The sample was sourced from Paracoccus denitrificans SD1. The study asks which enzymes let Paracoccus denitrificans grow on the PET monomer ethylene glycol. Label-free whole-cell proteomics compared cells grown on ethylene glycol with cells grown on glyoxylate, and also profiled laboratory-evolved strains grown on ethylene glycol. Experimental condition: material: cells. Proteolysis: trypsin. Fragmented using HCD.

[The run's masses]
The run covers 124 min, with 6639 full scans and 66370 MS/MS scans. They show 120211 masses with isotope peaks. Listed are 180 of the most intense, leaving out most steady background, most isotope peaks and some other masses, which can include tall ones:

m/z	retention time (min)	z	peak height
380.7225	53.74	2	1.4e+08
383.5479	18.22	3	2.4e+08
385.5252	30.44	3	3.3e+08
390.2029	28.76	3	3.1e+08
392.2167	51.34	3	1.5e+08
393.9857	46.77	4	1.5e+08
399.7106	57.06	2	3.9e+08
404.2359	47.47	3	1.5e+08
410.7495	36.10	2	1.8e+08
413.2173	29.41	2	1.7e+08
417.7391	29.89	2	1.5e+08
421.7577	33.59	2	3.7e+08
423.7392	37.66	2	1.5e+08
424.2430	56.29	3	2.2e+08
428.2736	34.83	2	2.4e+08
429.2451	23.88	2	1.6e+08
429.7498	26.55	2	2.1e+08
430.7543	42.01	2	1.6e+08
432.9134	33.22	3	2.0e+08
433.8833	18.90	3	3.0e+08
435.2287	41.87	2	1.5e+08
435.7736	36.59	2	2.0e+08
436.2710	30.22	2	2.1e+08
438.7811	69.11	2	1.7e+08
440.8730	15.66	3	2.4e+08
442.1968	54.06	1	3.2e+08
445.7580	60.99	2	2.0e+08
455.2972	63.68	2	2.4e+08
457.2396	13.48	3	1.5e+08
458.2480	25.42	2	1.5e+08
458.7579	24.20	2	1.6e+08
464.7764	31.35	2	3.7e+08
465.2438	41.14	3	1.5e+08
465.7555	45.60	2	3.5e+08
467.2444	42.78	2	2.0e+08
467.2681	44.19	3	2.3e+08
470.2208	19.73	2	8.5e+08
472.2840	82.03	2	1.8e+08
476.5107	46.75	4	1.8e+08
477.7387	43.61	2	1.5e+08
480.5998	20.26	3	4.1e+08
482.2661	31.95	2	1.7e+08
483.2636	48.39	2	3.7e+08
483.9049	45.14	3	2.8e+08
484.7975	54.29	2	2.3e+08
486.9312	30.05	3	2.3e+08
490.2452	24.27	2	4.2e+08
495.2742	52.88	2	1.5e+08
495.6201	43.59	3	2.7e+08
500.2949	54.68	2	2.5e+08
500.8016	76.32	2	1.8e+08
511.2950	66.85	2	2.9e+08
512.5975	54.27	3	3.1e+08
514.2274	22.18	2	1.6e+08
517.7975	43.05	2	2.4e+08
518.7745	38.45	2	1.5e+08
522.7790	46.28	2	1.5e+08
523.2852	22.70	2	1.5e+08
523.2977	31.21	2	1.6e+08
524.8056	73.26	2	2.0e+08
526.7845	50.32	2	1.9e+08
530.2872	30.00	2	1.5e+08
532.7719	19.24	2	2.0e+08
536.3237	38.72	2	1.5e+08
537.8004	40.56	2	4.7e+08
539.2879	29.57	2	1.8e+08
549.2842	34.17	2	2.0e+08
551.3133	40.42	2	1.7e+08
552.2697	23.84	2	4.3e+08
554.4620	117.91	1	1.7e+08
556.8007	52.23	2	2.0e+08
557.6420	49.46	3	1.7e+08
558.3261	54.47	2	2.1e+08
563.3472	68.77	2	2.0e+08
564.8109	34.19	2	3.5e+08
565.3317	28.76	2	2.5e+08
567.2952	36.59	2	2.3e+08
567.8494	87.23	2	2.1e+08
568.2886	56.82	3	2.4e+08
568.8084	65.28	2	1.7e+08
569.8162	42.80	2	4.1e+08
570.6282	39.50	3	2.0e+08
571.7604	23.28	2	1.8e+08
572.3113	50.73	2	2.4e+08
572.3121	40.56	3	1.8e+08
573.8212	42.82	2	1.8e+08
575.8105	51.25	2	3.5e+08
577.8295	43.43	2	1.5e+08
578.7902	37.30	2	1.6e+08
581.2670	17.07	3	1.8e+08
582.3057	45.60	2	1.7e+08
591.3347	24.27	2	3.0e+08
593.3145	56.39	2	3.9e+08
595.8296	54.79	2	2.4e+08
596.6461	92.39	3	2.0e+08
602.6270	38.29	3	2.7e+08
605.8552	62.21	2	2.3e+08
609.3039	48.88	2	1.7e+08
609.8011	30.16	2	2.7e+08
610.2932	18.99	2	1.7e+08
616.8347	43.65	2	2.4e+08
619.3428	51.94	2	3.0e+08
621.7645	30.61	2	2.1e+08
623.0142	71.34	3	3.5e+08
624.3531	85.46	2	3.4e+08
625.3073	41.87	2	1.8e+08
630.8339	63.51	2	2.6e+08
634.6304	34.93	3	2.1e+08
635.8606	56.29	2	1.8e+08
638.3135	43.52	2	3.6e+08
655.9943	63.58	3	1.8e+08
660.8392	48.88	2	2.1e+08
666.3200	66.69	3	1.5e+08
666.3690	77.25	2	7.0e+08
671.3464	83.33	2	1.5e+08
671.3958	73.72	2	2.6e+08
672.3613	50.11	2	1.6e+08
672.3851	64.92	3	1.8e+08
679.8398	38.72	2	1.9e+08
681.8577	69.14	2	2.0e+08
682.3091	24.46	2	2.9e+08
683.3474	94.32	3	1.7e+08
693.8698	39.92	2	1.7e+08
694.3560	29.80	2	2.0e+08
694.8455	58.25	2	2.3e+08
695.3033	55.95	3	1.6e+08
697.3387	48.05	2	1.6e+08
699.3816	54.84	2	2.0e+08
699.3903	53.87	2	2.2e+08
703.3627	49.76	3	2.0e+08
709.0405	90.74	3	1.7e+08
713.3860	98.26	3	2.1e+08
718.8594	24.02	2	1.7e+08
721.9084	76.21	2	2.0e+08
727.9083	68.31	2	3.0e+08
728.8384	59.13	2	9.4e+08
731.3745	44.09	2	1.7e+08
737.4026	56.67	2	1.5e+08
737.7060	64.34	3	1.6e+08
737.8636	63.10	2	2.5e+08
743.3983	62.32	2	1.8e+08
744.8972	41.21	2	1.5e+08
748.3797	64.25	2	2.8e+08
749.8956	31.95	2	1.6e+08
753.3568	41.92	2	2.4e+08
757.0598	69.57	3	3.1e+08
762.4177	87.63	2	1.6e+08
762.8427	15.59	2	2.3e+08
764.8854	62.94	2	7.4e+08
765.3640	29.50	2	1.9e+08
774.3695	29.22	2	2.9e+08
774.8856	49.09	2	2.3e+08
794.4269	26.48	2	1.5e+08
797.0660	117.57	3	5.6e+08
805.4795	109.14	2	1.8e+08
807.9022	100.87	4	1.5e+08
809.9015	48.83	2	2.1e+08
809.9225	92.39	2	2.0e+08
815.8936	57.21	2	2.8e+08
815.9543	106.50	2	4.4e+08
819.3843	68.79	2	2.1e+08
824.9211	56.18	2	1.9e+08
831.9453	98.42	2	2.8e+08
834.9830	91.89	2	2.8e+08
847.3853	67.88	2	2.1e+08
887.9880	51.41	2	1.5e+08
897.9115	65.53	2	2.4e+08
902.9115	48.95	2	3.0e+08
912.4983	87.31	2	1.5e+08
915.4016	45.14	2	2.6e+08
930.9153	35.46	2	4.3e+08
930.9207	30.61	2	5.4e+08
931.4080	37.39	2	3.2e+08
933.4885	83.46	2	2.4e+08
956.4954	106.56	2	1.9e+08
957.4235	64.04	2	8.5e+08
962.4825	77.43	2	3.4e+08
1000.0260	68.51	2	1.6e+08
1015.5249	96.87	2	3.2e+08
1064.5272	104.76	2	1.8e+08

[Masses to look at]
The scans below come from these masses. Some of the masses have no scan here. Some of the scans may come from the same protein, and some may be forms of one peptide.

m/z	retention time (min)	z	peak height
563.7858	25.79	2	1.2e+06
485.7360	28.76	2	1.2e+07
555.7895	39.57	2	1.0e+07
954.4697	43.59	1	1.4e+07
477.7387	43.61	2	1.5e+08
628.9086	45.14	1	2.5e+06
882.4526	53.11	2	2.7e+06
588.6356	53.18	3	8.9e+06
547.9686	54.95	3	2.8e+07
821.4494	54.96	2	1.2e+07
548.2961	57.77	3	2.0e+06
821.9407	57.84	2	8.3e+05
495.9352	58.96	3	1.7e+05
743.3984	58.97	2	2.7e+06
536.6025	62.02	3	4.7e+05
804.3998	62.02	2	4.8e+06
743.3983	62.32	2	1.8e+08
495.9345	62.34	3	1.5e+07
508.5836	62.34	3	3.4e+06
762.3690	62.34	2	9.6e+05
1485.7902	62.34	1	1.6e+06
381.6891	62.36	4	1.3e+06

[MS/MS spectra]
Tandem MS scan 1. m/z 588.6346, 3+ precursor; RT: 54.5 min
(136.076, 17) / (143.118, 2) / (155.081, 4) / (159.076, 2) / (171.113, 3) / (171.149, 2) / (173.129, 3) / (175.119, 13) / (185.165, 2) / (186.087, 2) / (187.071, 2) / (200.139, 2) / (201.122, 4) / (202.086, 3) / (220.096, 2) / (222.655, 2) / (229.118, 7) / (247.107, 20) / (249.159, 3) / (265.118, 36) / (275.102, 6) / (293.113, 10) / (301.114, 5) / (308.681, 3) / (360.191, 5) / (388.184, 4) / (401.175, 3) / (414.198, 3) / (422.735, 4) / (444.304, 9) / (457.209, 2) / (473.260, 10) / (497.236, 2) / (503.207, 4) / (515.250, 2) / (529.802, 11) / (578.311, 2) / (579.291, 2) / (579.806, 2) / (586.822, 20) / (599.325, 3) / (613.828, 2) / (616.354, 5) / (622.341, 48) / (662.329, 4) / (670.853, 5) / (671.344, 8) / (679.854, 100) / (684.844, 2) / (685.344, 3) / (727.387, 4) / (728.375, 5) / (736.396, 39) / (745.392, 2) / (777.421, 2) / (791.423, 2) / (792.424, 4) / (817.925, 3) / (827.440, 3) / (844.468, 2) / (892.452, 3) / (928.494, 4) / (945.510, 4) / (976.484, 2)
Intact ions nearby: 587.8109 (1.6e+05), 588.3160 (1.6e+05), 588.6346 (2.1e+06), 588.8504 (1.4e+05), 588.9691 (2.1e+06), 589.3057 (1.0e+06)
Call: EYIDANLTVEGDLRR
ID confidence: very high
Source protein: Small ribosomal subunit protein uS13 (rpsM, A1B050)
Marked peaks: Y immonium (136.076) | internal DA-CO (159.076) | internal TV-CO (173.129) | y1+ (175.119) | internal AN (186.087) | internal DA (187.071) | internal TV (201.122) | y3++ (222.655) | internal ID (229.118) | a2+ (265.118) | b2-H2O+ (275.102) | b2+ (293.113) | internal DAN (301.114) | y5++ (308.681) | b3-H2O+ (388.184) | internal IDAN (414.198) | y7++ (422.735) | y3+ (444.304) | y8++ (473.260) | y9++ (529.802) | y10-NH3++ (578.311) | y10++ (586.822) | y5-NH3+ (599.325) | y11-NH3++ (613.828) | y5+ (616.354) | y11++ (622.341) | y12-H2O++ (670.853) | y12-NH3++ (671.344) | y12++ (679.854) | y6-H2O+ (727.387) | y6-NH3+ (728.375) | y13++ (736.396) | y6+ (745.392) | y14++ (817.925) | y7-NH3+ (827.440) | y7+ (844.468) | y8+ (945.510)

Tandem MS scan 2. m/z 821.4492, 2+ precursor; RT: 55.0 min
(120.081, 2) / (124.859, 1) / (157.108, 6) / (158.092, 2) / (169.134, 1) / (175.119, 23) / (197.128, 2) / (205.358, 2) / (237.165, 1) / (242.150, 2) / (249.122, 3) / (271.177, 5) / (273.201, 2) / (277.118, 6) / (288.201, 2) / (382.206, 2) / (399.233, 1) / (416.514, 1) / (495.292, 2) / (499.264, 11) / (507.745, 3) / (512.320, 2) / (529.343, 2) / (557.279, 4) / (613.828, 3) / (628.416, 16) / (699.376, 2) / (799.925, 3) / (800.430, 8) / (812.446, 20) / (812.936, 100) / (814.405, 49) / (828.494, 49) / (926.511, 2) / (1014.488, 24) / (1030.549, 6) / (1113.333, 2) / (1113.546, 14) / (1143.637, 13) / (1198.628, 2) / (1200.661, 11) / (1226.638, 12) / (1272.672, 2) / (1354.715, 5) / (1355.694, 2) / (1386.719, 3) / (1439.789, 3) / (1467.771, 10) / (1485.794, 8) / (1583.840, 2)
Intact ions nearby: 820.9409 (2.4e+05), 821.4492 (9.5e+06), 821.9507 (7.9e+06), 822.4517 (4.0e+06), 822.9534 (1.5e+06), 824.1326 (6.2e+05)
Call: RVNELSDAEVLQIR
ID confidence: very high
Source protein: Small ribosomal subunit protein uS13 (rpsM, A1B050)
Marked peaks: y1-H2O+ (157.108) | y1-NH3+ (158.092) | y1+ (175.119) | internal LQ (242.150) | y2-NH3+ (271.177) | y2+ (288.201) | y3-NH3+ (399.233) | b4+ (499.264) | b9++ (507.745) | y4-NH3+ (512.320) | y4+ (529.343) | b10++ (557.279) | b11++ (613.828) | y5+ (628.416) | b6+ (699.376) | prec-H2O++ (812.446) | prec-NH3++ (812.936) | b7+ (814.405) | y7+ (828.494) | y8-NH3+ (926.511) | b9+ (1014.488) | y9+ (1030.549) | b10+ (1113.546) | y10+ (1143.637) | b11+ (1226.638) | y11+ (1272.672) | b12+ (1354.715) | y12+ (1386.719) | a13+ (1439.789) | b13+ (1467.771) | y13+ (1485.794)

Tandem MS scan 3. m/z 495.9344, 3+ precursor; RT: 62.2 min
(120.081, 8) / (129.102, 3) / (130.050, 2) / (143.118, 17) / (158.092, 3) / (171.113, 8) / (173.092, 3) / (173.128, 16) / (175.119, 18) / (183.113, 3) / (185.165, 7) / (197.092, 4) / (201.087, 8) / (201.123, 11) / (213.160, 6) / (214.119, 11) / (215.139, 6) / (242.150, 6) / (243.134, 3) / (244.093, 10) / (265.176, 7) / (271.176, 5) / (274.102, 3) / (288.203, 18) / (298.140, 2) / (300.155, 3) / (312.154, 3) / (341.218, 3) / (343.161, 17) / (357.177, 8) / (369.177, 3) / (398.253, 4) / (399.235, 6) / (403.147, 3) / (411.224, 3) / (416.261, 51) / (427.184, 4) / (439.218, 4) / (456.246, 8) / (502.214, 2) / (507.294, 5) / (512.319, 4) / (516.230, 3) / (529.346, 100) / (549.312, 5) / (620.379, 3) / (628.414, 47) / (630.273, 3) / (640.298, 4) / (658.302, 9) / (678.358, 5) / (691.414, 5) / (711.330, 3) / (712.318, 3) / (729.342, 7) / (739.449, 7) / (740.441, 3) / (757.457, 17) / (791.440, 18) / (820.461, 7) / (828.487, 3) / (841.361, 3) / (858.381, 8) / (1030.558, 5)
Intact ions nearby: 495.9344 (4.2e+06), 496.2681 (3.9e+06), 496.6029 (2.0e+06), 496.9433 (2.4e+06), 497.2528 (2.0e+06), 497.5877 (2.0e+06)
Compared with scan 2, the neutral mass is about 156.10 Da lighter. Shared peaks include scan 2's y1+, y2+, y4+, y5+, y7+ and y9+. Shifted by that mass: scan 2's b4+ to 343.161 (b3+ here), b7+ to 658.302 (b6+ here), b9+ to 858.381 (b8+ here).
Call: VNELSDAEVLQIR
ID confidence: very high
Source protein: Small ribosomal subunit protein uS13 (rpsM, A1B050)
Marked peaks: y1-NH3+ (158.092) | internal AE-CO (173.092) | internal LS-CO (173.128) | y1+ (175.119) | internal LS-H2O (183.113) | internal VL-CO (185.165) | b2-NH3+ (197.092) | internal AE (201.087) | internal LS (201.123) | internal VL (213.160) | b2+ (214.119) | internal EL-CO (215.139) | internal LQ (242.150) | internal EL (243.134) | internal NE (244.093) | y4++ (265.176) | y2-NH3+ (271.176) | internal SDA (274.102) | y2+ (288.203) | internal VLQ (341.218) | b3+ (343.161) | internal NEL (357.177) | y3-H2O+ (398.253) | y3-NH3+ (399.235) | internal SDAE (403.147) | y3+ (416.261) | b4-NH3+ (439.218) | b4+ (456.246) | y4-NH3+ (512.319) | y4+ (529.346) | y5+ (628.414) | b6-H2O+ (640.298) | b6+ (658.302) | b7-H2O+ (711.330) | b7-NH3+ (712.318) | b7+ (729.342) | y6-H2O+ (739.449) | y6+ (757.457) | y7+ (828.487) | b8-NH3+ (841.361) | b8+ (858.381) | y9+ (1030.558)
Likely interfering peptide: GIEAIAAFAK (2+, m/z 495.78): b2+ (171.113) | b3+ (300.155) | y5+ (507.294) | y6+ (620.379) | y7+ (691.414) | y8+ (820.461)

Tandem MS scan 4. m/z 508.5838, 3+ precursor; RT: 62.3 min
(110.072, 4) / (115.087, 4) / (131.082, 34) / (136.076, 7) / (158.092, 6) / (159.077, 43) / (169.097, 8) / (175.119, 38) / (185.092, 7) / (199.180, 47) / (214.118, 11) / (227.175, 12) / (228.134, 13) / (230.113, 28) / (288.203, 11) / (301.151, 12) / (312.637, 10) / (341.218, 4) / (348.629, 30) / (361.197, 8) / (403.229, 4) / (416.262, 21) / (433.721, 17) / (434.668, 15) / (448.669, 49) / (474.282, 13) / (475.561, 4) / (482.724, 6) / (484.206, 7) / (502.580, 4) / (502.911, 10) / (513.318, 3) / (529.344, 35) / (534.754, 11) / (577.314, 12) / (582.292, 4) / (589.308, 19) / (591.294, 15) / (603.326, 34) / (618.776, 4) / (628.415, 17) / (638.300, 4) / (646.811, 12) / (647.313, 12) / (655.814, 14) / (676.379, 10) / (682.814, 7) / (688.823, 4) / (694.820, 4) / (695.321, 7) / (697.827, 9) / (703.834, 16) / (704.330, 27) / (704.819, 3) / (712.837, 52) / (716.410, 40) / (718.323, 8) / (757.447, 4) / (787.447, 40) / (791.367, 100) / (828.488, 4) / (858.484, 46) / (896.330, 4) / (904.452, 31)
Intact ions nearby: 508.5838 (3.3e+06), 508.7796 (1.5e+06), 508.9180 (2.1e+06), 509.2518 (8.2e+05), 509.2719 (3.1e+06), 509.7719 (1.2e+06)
Against scan 3, this peptide measures about 37.95 Da heavier. The peaks in common include that scan's b2+, y1+, y2+, y3+, y4+, y5+, y6+ and y7+. Moved by the same mass: scan 3's b8+ to 896.330.
Call: VNELSDAEVLQIR with a calcium ion in place of two protons (+37.947 Da); the site is not settled
ID confidence: high
Source protein: Small ribosomal subunit protein uS13 (rpsM, A1B050)
Marked peaks: y1-NH3+ (158.092) | y1+ (175.119) | b2+ (214.118) | y2+ (288.203) | internal VLQ (341.218) | y3+ (416.262) | y12+++ (475.561) | y8-NH3++ (482.724) | prec-H2O+++ (502.580) | prec-NH3+++ (502.911) | y4+ (529.344) | y9++ (534.754) | y10-H2O++ (582.292) | y10++ (591.294) | y5+ (628.415) | y11-H2O++ (646.811) | y11-H2O++ iso1 (647.313) | y11++ (655.814) | y12-H2O++ (703.834) | y12-NH3++ (704.330) | y12++ (712.837) | y6+ (757.447) | y7+ (828.488) | b8+ (896.330)

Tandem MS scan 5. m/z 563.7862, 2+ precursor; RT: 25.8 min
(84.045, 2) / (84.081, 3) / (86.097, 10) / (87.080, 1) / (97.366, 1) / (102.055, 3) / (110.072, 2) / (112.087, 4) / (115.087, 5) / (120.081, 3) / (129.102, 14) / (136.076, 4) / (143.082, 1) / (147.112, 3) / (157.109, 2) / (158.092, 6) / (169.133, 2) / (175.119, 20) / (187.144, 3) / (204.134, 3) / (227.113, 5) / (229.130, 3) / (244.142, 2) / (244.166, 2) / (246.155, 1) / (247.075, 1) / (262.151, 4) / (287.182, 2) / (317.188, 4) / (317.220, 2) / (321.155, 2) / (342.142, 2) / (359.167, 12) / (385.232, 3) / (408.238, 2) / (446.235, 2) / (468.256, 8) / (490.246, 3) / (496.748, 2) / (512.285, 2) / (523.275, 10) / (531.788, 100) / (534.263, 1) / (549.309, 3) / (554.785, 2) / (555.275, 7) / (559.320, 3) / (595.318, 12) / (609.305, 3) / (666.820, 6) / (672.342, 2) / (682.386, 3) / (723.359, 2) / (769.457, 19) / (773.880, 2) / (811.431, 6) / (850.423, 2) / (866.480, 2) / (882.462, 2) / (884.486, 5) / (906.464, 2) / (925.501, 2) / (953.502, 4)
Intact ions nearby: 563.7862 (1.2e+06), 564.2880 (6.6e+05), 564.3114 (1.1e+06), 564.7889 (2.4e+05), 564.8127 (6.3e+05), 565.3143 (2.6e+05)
Call: RLM[Oxidation]DLGSYR
ID confidence: high
Source protein: Small ribosomal subunit protein uS13 (rpsM, A1B050)
Marked peaks: L/I immonium (86.097) | R-NH3 immonium (112.087) | Y immonium (136.076) | y1-H2O+ (157.109) | y1-NH3+ (158.092) | y1+ (175.119) | y2-NH3+ (321.155) | b4-CH4SO+ (468.256) | prec-CH4SO++ (531.788) | prec-H2O++ (554.785) | prec-NH3++ (555.275) | y5+ (595.318) | y8-CH4SO+ (906.464)
Likely interfering peptide: SRDPLIEAAR (2+, m/z 564.31): b2+ (244.142) | y2+ (246.155) | b3+ (359.167) | y4+ (446.235) | y5+ (559.320) | b6+ (682.386) | y7+ (769.457) | b7+ (811.431) | b8+ (882.462) | y8+ (884.486) | b9+ (953.502)

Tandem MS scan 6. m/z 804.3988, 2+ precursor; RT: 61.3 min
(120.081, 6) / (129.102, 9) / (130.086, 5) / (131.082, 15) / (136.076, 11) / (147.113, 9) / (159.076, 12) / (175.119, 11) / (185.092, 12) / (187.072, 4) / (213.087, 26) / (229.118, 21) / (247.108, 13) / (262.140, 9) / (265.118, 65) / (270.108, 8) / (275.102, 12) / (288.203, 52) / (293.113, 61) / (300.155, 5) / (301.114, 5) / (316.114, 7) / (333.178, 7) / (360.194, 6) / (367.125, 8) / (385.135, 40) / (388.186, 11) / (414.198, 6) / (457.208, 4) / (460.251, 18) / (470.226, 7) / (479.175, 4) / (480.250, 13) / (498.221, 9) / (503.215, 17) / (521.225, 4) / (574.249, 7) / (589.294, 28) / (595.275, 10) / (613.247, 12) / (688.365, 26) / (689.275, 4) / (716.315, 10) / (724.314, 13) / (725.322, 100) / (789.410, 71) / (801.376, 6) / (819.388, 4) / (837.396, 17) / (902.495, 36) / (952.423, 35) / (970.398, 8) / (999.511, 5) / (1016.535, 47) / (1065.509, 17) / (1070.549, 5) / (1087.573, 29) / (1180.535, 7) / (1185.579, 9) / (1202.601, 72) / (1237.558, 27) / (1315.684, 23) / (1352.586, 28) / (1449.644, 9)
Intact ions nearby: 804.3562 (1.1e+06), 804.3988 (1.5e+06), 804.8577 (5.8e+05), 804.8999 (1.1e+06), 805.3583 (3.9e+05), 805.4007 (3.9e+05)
Relative to scan 1, the neutral mass is about 156.10 Da lighter. Shared peaks include that scan's b2+ and y1+. Moved by the same mass: that scan's y3+ to 288.203 (y2+ here), y5+ to 460.251 (y4+ here), y6+ to 589.294 (y5+ here), y7+ to 688.365 (y6+ here), y8+ to 789.410 (y7+ here).
Call: EYIDANLTVEGDLR
ID confidence: very high
Source protein: Small ribosomal subunit protein uS13 (rpsM, A1B050)
Marked peaks: Y immonium (136.076) | internal DA-CO (159.076) | y1+ (175.119) | internal DA (187.072) | internal ID (229.118) | a2+ (265.118) | b2-H2O+ (275.102) | y2+ (288.203) | b2+ (293.113) | internal IDA (300.155) | internal DAN (301.114) | b3-H2O+ (388.186) | internal IDAN (414.198) | y4+ (460.251) | b4-H2O+ (503.215) | b4+ (521.225) | b5-H2O+ (574.249) | y5+ (589.294) | y6+ (688.365) | b6-NH3+ (689.275) | y7+ (789.410) | b7-H2O+ (801.376) | b7+ (819.388) | y8+ (902.495) | y9-NH3+ (999.511) | y9+ (1016.535) | y10-NH3+ (1070.549) | y10+ (1087.573) | y11-NH3+ (1185.579) | y11+ (1202.601) | y12+ (1315.684)

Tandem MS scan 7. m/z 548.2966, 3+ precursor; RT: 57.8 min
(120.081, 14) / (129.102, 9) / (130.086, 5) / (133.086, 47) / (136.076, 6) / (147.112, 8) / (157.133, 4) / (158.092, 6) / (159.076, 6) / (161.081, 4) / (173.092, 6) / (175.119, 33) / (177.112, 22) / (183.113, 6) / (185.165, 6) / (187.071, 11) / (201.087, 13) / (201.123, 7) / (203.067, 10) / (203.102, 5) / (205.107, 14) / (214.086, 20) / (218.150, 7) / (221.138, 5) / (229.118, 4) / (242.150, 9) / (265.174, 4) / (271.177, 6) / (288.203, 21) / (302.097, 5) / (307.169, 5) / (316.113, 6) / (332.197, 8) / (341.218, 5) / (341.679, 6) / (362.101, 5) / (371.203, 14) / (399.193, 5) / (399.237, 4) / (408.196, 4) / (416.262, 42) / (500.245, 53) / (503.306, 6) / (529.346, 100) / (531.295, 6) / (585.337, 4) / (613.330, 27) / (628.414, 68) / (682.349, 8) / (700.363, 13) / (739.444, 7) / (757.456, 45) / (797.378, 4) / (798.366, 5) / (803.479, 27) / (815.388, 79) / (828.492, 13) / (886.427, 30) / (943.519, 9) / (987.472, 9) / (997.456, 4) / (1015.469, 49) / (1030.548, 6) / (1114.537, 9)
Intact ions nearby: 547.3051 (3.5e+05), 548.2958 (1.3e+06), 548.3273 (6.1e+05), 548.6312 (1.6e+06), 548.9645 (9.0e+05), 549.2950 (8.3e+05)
Relative to scan 2, the neutral mass is about 0.98 Da heavier. Shared peaks include scan 2's y1+, y2+, y4+, y5+, y7+ and y9+. Moved by the same mass: that scan's b4+ to 500.245, b6+ to 700.363, b7+ to 815.388, b9+ to 1015.469, b10+ to 1114.537.
Call: RVN[Deamidated]ELSDAEVLQIR
ID confidence: high
Source protein: Small ribosomal subunit protein uS13 (rpsM, A1B050)
Marked peaks: b2-NH3++ (120.081) | y1-NH3+ (158.092) | internal DA-CO (159.076) | internal AE-CO (173.092) | y1+ (175.119) | internal LS-H2O (183.113) | internal DA (187.071) | internal AE (201.087) | internal LS (201.123) | internal SD (203.067) | internal EV (229.118) | internal LQ (242.150) | y4++ (265.174) | y2-NH3+ (271.177) | y2+ (288.203) | b5++ (307.169) | internal DAE (316.113) | internal VLQ (341.218) | b6-H2O++ (341.679) | b3+ (371.203) | b7-H2O++ (399.193) | y3-NH3+ (399.237) | b7++ (408.196) | y3+ (416.262) | b4+ (500.245) | y4+ (529.346) | a5+ (585.337) | b5+ (613.330) | y5+ (628.414) | b6-H2O+ (682.349) | b6+ (700.363) | y6-H2O+ (739.444) | y6+ (757.456) | b7-H2O+ (797.378) | b7-NH3+ (798.366) | b7+ (815.388) | y7+ (828.492) | b8+ (886.427) | y8+ (943.519) | a9+ (987.472) | b9-H2O+ (997.456) | b9+ (1015.469) | y9+ (1030.548) | b10+ (1114.537)

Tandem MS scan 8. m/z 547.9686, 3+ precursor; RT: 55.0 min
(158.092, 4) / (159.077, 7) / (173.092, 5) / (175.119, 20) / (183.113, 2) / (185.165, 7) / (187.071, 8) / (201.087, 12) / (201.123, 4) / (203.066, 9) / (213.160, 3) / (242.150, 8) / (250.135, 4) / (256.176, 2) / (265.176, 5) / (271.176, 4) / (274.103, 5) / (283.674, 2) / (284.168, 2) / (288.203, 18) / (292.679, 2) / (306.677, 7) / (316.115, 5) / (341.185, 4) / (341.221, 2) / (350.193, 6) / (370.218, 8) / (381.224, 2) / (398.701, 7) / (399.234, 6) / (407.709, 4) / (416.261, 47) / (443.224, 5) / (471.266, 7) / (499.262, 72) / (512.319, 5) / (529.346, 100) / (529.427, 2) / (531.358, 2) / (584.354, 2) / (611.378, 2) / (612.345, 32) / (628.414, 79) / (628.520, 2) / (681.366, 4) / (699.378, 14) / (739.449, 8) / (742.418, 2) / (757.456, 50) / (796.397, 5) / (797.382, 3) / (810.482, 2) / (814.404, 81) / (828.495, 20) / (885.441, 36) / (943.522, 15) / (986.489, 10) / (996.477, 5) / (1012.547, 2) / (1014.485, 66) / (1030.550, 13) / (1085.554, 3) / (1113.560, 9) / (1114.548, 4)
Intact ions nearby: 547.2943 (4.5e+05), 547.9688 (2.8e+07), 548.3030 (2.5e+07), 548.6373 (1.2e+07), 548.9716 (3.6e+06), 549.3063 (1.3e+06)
Same neutral mass as scan 2, in a different charge state and at about the same time. The peaks in common include scan 2's b9+, b10+, y1+, y2+, y4+, y5+, y7+ and y9+.
Call: RVNELSDAEVLQIR
ID confidence: very high
Source protein: Small ribosomal subunit protein uS13 (rpsM, A1B050)
Marked peaks: y1-NH3+ (158.092) | internal DA-CO (159.077) | internal AE-CO (173.092) | y1+ (175.119) | internal LS-H2O (183.113) | internal VL-CO (185.165) | internal DA (187.071) | internal AE (201.087) | internal LS (201.123) | internal SD (203.066) | internal VL (213.160) | internal LQ (242.150) | b4++ (250.135) | b2+ (256.176) | y4++ (265.176) | y2-NH3+ (271.176) | internal SDA (274.103) | y2+ (288.203) | b5++ (306.677) | internal DAE (316.115) | b6-H2O++ (341.185) | internal VLQ (341.221) | b6++ (350.193) | b3+ (370.218) | b7-H2O++ (398.701) | y3-NH3+ (399.234) | b7++ (407.709) | y3+ (416.261) | b8++ (443.224) | a4+ (471.266) | b4+ (499.262) | y4-NH3+ (512.319) | y4+ (529.346) | a5+ (584.354) | b5+ (612.345) | y5+ (628.414) | b6-H2O+ (681.366) | b6+ (699.378) | y6-H2O+ (739.449) | y6+ (757.456) | b7-H2O+ (796.397) | b7-NH3+ (797.382) | y7-H2O+ (810.482) | b7+ (814.404) | y7+ (828.495) | b8+ (885.441) | y8+ (943.522) | a9+ (986.489) | b9-H2O+ (996.477) | y9-H2O+ (1012.547) | b9+ (1014.485) | y9+ (1030.550) | a10+ (1085.554) | b10+ (1113.560)

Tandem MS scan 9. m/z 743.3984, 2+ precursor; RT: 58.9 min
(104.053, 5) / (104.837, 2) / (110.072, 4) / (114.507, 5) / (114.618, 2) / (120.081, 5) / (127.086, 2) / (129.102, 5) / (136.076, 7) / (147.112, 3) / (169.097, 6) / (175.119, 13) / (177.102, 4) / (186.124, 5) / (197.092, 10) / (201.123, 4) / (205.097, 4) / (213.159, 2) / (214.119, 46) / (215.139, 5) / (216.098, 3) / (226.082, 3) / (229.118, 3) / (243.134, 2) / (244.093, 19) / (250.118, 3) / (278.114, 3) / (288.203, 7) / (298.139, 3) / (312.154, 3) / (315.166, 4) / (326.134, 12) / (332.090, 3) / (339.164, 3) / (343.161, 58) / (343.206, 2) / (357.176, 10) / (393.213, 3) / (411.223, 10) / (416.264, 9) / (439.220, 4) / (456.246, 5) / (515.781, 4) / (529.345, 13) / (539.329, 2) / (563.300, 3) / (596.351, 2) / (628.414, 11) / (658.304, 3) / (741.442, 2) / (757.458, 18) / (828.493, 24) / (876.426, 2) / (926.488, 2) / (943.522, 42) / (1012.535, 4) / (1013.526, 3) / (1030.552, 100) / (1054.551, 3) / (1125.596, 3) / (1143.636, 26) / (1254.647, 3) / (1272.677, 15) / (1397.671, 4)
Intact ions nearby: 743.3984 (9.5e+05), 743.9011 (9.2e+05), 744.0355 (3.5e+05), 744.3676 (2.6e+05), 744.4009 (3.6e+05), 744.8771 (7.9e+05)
The same neutral mass as scan 3, in a different charge state, but 3 min earlier. Shared peaks include that scan's y1+, y2+, y3+, y4+, y5+, y6+, y7+ and y9+.
Call: VNELSDAEVLQIR
ID confidence: very high
Source protein: Small ribosomal subunit protein uS13 (rpsM, A1B050)
Marked peaks: y1+ (175.119) | a2+ (186.124) | b2-NH3+ (197.092) | internal LS (201.123) | internal VL (213.159) | b2+ (214.119) | internal EL-CO (215.139) | internal NE-CO (216.098) | internal NE-H2O (226.082) | internal EV (229.118) | internal EL (243.134) | internal NE (244.093) | y2+ (288.203) | a3+ (315.166) | b3-NH3+ (326.134) | internal NEL-H2O (339.164) | b3+ (343.161) | internal NEL (357.176) | y3+ (416.264) | b4-NH3+ (439.220) | b4+ (456.246) | y9++ (515.781) | y4+ (529.345) | y5+ (628.414) | b6+ (658.304) | y6+ (757.458) | y7+ (828.493) | y8-NH3+ (926.488) | y8+ (943.522) | y9-H2O+ (1012.535) | y9-NH3+ (1013.526) | y9+ (1030.552) | y10+ (1143.636) | y11+ (1272.677)

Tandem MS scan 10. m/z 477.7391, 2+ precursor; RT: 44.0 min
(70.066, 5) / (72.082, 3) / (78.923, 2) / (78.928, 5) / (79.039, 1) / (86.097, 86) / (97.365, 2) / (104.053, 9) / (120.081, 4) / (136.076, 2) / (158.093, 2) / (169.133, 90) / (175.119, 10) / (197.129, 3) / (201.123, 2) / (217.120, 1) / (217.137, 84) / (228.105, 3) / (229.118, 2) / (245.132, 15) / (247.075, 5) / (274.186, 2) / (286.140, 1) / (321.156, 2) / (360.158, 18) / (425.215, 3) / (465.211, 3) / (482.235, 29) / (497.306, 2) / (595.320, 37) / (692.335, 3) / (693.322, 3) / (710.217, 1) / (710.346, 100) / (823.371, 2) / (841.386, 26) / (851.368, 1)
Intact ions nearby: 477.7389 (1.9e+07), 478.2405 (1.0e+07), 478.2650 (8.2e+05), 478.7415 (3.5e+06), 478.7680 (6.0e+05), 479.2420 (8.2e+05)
Call: LMDLGSYR
ID confidence: very high
Source protein: Small ribosomal subunit protein uS13 (rpsM, A1B050)
Marked peaks: L/I immonium (86.097) | M immonium (104.053) | Y immonium (136.076) | y1-NH3+ (158.093) | y1+ (175.119) | internal DL-CO (201.123) | a2+ (217.137) | internal DL (229.118) | b2+ (245.132) | internal MD (247.075) | internal DLG (286.140) | y2-NH3+ (321.156) | b3+ (360.158) | y3+ (425.215) | y4-NH3+ (465.211) | y4+ (482.235) | y5+ (595.320) | y6-H2O+ (692.335) | y6-NH3+ (693.322) | y6+ (710.346) | y7-H2O+ (823.371) | y7+ (841.386)

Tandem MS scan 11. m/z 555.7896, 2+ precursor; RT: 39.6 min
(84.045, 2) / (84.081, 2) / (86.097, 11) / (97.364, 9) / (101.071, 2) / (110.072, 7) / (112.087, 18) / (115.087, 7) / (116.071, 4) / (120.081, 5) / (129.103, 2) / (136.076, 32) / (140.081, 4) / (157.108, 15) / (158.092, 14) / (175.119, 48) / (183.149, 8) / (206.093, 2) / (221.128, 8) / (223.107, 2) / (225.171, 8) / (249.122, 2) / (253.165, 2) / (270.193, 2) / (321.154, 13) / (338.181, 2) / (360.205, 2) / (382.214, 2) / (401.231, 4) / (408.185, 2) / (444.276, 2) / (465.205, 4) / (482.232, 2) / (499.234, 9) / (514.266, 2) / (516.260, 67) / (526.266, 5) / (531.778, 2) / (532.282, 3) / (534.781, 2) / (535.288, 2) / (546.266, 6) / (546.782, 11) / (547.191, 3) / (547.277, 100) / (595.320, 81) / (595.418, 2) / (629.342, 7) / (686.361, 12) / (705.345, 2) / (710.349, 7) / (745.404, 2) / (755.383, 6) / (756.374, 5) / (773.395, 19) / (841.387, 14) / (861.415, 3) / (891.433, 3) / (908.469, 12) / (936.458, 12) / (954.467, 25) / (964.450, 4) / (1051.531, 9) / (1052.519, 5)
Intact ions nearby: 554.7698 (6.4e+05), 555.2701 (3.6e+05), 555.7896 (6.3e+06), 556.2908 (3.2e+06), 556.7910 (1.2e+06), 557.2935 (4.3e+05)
Relative to scan 10, the neutral mass is about 156.10 Da heavier. Recurring here: that scan's y1+, y4+, y5+, y6+ and y7+. Moved by the same mass: scan 10's b2+ to 401.231 (b3+ here), b3+ to 516.260 (b4+ here).
Call: RLMDLGSYR
ID confidence: very high
Source protein: Small ribosomal subunit protein uS13 (rpsM, A1B050)
Marked peaks: L/I immonium (86.097) | R-NH3 immonium (112.087) | Y immonium (136.076) | y1-H2O+ (157.108) | y1-NH3+ (158.092) | y1+ (175.119) | b2-NH3+ (253.165) | b2+ (270.193) | y2-NH3+ (321.154) | y2+ (338.181) | b3+ (401.231) | y3-NH3+ (408.185) | y4-NH3+ (465.205) | y4+ (482.232) | b4-NH3+ (499.234) | b4+ (516.260) | prec-H2O++ (546.782) | prec-NH3++ (547.277) | y5+ (595.320) | b5+ (629.342) | b6+ (686.361) | y6+ (710.349) | a7+ (745.404) | b7-H2O+ (755.383) | b7-NH3+ (756.374) | b7+ (773.395) | y7+ (841.387) | a8+ (908.469) | b8+ (936.458) | y8+ (954.467)

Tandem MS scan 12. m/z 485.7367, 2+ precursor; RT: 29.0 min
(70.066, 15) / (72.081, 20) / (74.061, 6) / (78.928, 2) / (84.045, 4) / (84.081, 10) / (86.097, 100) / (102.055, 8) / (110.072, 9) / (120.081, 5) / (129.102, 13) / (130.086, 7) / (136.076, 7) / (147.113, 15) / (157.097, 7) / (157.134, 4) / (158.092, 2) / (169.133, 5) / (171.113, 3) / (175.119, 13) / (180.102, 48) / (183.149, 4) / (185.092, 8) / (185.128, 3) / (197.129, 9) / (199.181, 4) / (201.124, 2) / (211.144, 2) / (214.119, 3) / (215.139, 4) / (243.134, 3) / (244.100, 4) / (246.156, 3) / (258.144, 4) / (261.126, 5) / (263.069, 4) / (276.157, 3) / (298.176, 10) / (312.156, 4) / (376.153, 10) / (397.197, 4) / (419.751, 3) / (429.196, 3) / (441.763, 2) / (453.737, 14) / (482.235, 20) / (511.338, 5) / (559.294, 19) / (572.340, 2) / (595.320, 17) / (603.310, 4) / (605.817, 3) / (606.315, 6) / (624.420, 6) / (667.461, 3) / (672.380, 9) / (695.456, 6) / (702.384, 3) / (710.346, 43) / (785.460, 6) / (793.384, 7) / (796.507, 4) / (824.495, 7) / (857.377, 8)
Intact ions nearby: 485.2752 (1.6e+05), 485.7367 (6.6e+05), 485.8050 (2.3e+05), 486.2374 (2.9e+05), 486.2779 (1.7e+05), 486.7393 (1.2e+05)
Compared with scan 10, the neutral mass is about 16.00 Da heavier. The peaks in common include scan 10's y1+, y4+, y5+ and y6+. Moved by the same mass: scan 10's b2+ to 261.126, b3+ to 376.153, y7+ to 857.377.
Call: LM[Oxidation]DLGSYR
ID confidence: very high
Source protein: Small ribosomal subunit protein uS13 (rpsM, A1B050)
Marked peaks: L/I immonium (86.097) | Y immonium (136.076) | y1-NH3+ (158.092) | y1+ (175.119) | b2-CH4SO+ (197.129) | internal LGS (258.144) | b2+ (261.126) | b3-CH4SO+ (312.156) | b3+ (376.153) | y7-CH4SO++ (397.197) | y7++ (429.196) | prec-CH4SO++ (453.737) | y4+ (482.235) | y5+ (595.320) | y6+ (710.346) | y7-CH4SO+ (793.384) | y7+ (857.377)

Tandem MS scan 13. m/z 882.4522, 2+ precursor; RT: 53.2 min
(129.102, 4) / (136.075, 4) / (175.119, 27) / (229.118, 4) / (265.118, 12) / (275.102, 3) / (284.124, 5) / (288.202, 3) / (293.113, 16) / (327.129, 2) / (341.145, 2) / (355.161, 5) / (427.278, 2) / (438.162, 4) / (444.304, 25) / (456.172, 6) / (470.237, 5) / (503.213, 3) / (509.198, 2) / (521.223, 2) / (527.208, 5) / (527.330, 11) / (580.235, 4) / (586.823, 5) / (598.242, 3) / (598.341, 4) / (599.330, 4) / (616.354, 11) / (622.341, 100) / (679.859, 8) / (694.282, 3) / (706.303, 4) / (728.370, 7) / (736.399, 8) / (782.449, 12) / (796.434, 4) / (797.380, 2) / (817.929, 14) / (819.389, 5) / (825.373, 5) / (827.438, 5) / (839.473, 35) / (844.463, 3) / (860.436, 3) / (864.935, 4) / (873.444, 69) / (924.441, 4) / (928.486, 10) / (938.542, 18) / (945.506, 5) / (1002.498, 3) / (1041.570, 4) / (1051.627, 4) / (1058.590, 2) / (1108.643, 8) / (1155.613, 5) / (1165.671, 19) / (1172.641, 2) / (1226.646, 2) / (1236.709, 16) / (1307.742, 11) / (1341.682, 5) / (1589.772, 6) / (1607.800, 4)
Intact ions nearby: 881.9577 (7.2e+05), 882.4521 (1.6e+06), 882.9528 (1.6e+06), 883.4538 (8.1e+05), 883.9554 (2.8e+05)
Same neutral mass as scan 1, in a different charge state. The peaks in common include that scan's y5+, y7+, y8+, y10++, y11++, y12++, y13++ and y14++.
Call: EYIDANLTVEGDLRR
ID confidence: very high
Source protein: Small ribosomal subunit protein uS13 (rpsM, A1B050)
Marked peaks: Y immonium (136.075) | y1+ (175.119) | internal ID (229.118) | a2+ (265.118) | b2-H2O+ (275.102) | b2+ (293.113) | y3-NH3+ (427.278) | y3+ (444.304) | b4-H2O+ (503.213) | b4+ (521.223) | y10++ (586.823) | y5-H2O+ (598.341) | y5-NH3+ (599.330) | y5+ (616.354) | y11++ (622.341) | y12++ (679.859) | b6+ (706.303) | y6-NH3+ (728.370) | y13++ (736.399) | y14++ (817.929) | b7+ (819.389) | y7-NH3+ (827.438) | y7+ (844.463) | prec-H2O++ (873.444) | y8-NH3+ (928.486) | y8+ (945.506) | y9-NH3+ (1041.570) | y9+ (1058.590) | y10-NH3+ (1155.613) | y10+ (1172.641) | y11-NH3+ (1226.646) | y12-NH3+ (1341.682) | b14+ (1589.772)

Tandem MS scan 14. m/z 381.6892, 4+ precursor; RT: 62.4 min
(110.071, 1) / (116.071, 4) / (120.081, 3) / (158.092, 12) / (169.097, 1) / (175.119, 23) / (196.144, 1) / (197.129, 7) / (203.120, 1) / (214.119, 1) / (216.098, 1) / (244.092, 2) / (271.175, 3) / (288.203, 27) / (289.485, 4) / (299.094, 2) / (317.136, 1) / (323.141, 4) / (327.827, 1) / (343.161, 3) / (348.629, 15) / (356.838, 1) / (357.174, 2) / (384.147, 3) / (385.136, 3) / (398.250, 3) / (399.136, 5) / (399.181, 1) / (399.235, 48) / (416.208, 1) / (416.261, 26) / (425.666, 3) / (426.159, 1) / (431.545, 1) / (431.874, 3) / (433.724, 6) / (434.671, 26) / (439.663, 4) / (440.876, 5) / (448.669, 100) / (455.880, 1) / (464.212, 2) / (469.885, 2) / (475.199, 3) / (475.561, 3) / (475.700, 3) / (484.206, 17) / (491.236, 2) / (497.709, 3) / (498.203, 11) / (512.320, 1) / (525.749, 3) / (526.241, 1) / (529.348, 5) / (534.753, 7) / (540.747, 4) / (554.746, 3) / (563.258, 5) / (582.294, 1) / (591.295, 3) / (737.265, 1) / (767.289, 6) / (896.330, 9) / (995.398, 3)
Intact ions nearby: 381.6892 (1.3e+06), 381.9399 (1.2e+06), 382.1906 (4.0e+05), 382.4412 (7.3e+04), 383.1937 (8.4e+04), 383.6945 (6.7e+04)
The same neutral mass as scan 4, at another charge and at about the same time. Shared peaks include scan 4's b2+, b8+, y1+, y2+, y3+, y4+, y9++ and y10++.
Call: VNELSDAEVLQIR with a calcium ion in place of two protons (+37.947 Da); the site is not settled
ID confidence: high
Source protein: Small ribosomal subunit protein uS13 (rpsM, A1B050)
Marked peaks: y1-NH3+ (158.092) | y1+ (175.119) | b2+ (214.119) | internal NE-CO (216.098) | internal NE (244.092) | y2-NH3+ (271.175) | y2+ (288.203) | b3+ (343.161) | internal NEL (357.174) | y3-H2O+ (398.250) | y3-NH3+ (399.235) | y3+ (416.261) | y8++ (491.236) | y4-NH3+ (512.320) | y9-H2O++ (525.749) | y4+ (529.348) | y9++ (534.753) | y10-H2O++ (582.294) | y10++ (591.295) | b7+ (767.289) | b8+ (896.330) | b9+ (995.398)

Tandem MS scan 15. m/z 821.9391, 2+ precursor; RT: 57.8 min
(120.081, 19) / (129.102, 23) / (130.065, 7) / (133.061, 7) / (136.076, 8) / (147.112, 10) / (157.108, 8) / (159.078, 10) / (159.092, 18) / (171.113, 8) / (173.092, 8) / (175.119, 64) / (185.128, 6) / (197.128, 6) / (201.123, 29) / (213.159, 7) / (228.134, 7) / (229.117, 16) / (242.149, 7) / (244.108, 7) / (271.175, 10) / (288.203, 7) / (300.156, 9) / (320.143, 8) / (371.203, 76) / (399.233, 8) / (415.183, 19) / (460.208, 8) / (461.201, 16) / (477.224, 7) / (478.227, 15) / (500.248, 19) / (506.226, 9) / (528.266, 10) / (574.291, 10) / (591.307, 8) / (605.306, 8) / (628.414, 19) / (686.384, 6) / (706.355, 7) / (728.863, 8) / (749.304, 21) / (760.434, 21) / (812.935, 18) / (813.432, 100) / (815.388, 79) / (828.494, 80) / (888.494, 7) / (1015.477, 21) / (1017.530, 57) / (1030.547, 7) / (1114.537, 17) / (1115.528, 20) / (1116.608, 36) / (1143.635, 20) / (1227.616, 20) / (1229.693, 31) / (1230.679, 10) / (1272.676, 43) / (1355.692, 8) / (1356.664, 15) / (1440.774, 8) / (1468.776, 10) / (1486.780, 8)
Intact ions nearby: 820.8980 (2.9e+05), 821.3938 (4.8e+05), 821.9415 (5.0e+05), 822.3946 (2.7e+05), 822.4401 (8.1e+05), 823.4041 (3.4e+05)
The same neutral mass as scan 7, at another charge and at about the same time. Recurring here: scan 7's b7+, b9+, b10+, y1+, y2+, y5+, y7+ and y9+.
Call: RVN[Deamidated]ELSDAEVLQIR
ID confidence: very high
Source protein: Small ribosomal subunit protein uS13 (rpsM, A1B050)
Marked peaks: y1-H2O+ (157.108) | y1+ (175.119) | internal LS (201.123) | internal VL (213.159) | internal EV (229.117) | internal LQ (242.149) | y2-NH3+ (271.175) | y2+ (288.203) | internal AEV (300.156) | b3+ (371.203) | y3-NH3+ (399.233) | internal DAEV (415.183) | b4+ (500.248) | b11-H2O++ (605.306) | y5+ (628.414) | prec-H2O++ (812.935) | prec-NH3++ (813.432) | b7+ (815.388) | y7+ (828.494) | b9+ (1015.477) | y9+ (1030.547) | b10+ (1114.537) | y10+ (1143.635) | b11+ (1227.616) | y11+ (1272.676) | b12+ (1355.692) | a13+ (1440.774) | b13+ (1468.776) | y13+ (1486.780)

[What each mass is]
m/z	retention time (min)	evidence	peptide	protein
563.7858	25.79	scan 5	RLM[Oxidation]DLGSYR	rpsM
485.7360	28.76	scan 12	LM[Oxidation]DLGSYR	rpsM
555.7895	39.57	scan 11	RLMDLGSYR	rpsM
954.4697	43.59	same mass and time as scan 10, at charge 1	LMDLGSYR	rpsM
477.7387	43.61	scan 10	LMDLGSYR	rpsM
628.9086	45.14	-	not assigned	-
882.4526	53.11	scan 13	EYIDANLTVEGDLRR	rpsM
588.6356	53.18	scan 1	EYIDANLTVEGDLRR	rpsM
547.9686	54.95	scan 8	RVNELSDAEVLQIR	rpsM
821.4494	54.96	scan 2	RVNELSDAEVLQIR	rpsM
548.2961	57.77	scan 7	RVN[Deamidated]ELSDAEVLQIR	rpsM
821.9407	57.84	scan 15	RVN[Deamidated]ELSDAEVLQIR	rpsM
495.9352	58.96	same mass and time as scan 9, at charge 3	VNELSDAEVLQIR	rpsM
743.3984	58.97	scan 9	VNELSDAEVLQIR	rpsM
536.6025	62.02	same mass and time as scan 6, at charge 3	EYIDANLTVEGDLR	rpsM
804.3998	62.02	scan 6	EYIDANLTVEGDLR	rpsM
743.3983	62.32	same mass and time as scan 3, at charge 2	VNELSDAEVLQIR	rpsM
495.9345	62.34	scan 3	VNELSDAEVLQIR	rpsM
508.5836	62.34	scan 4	VNELSDAEVLQIR with a calcium ion in place of two protons (+37.947 Da) (unlocalised)	rpsM
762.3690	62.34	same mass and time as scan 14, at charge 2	VNELSDAEVLQIR and a calcium ion in place of two protons (+37.947 Da), position not fixed by the fragments	rpsM
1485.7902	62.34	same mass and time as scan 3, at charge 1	VNELSDAEVLQIR	rpsM
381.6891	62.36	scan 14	VNELSDAEVLQIR with a calcium ion in place of two protons (+37.947 Da); the site is not settled	rpsM

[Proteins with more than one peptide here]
- Scans 1, 2, 3, 4, 5, 6, 7, 8, 9, 10, 11, 12, 13, 14 and 15: 6 peptides of Small ribosomal subunit protein uS13 (rpsM, A1B050). These scans cover residues 44-72 and 80-88 of its 122 residues.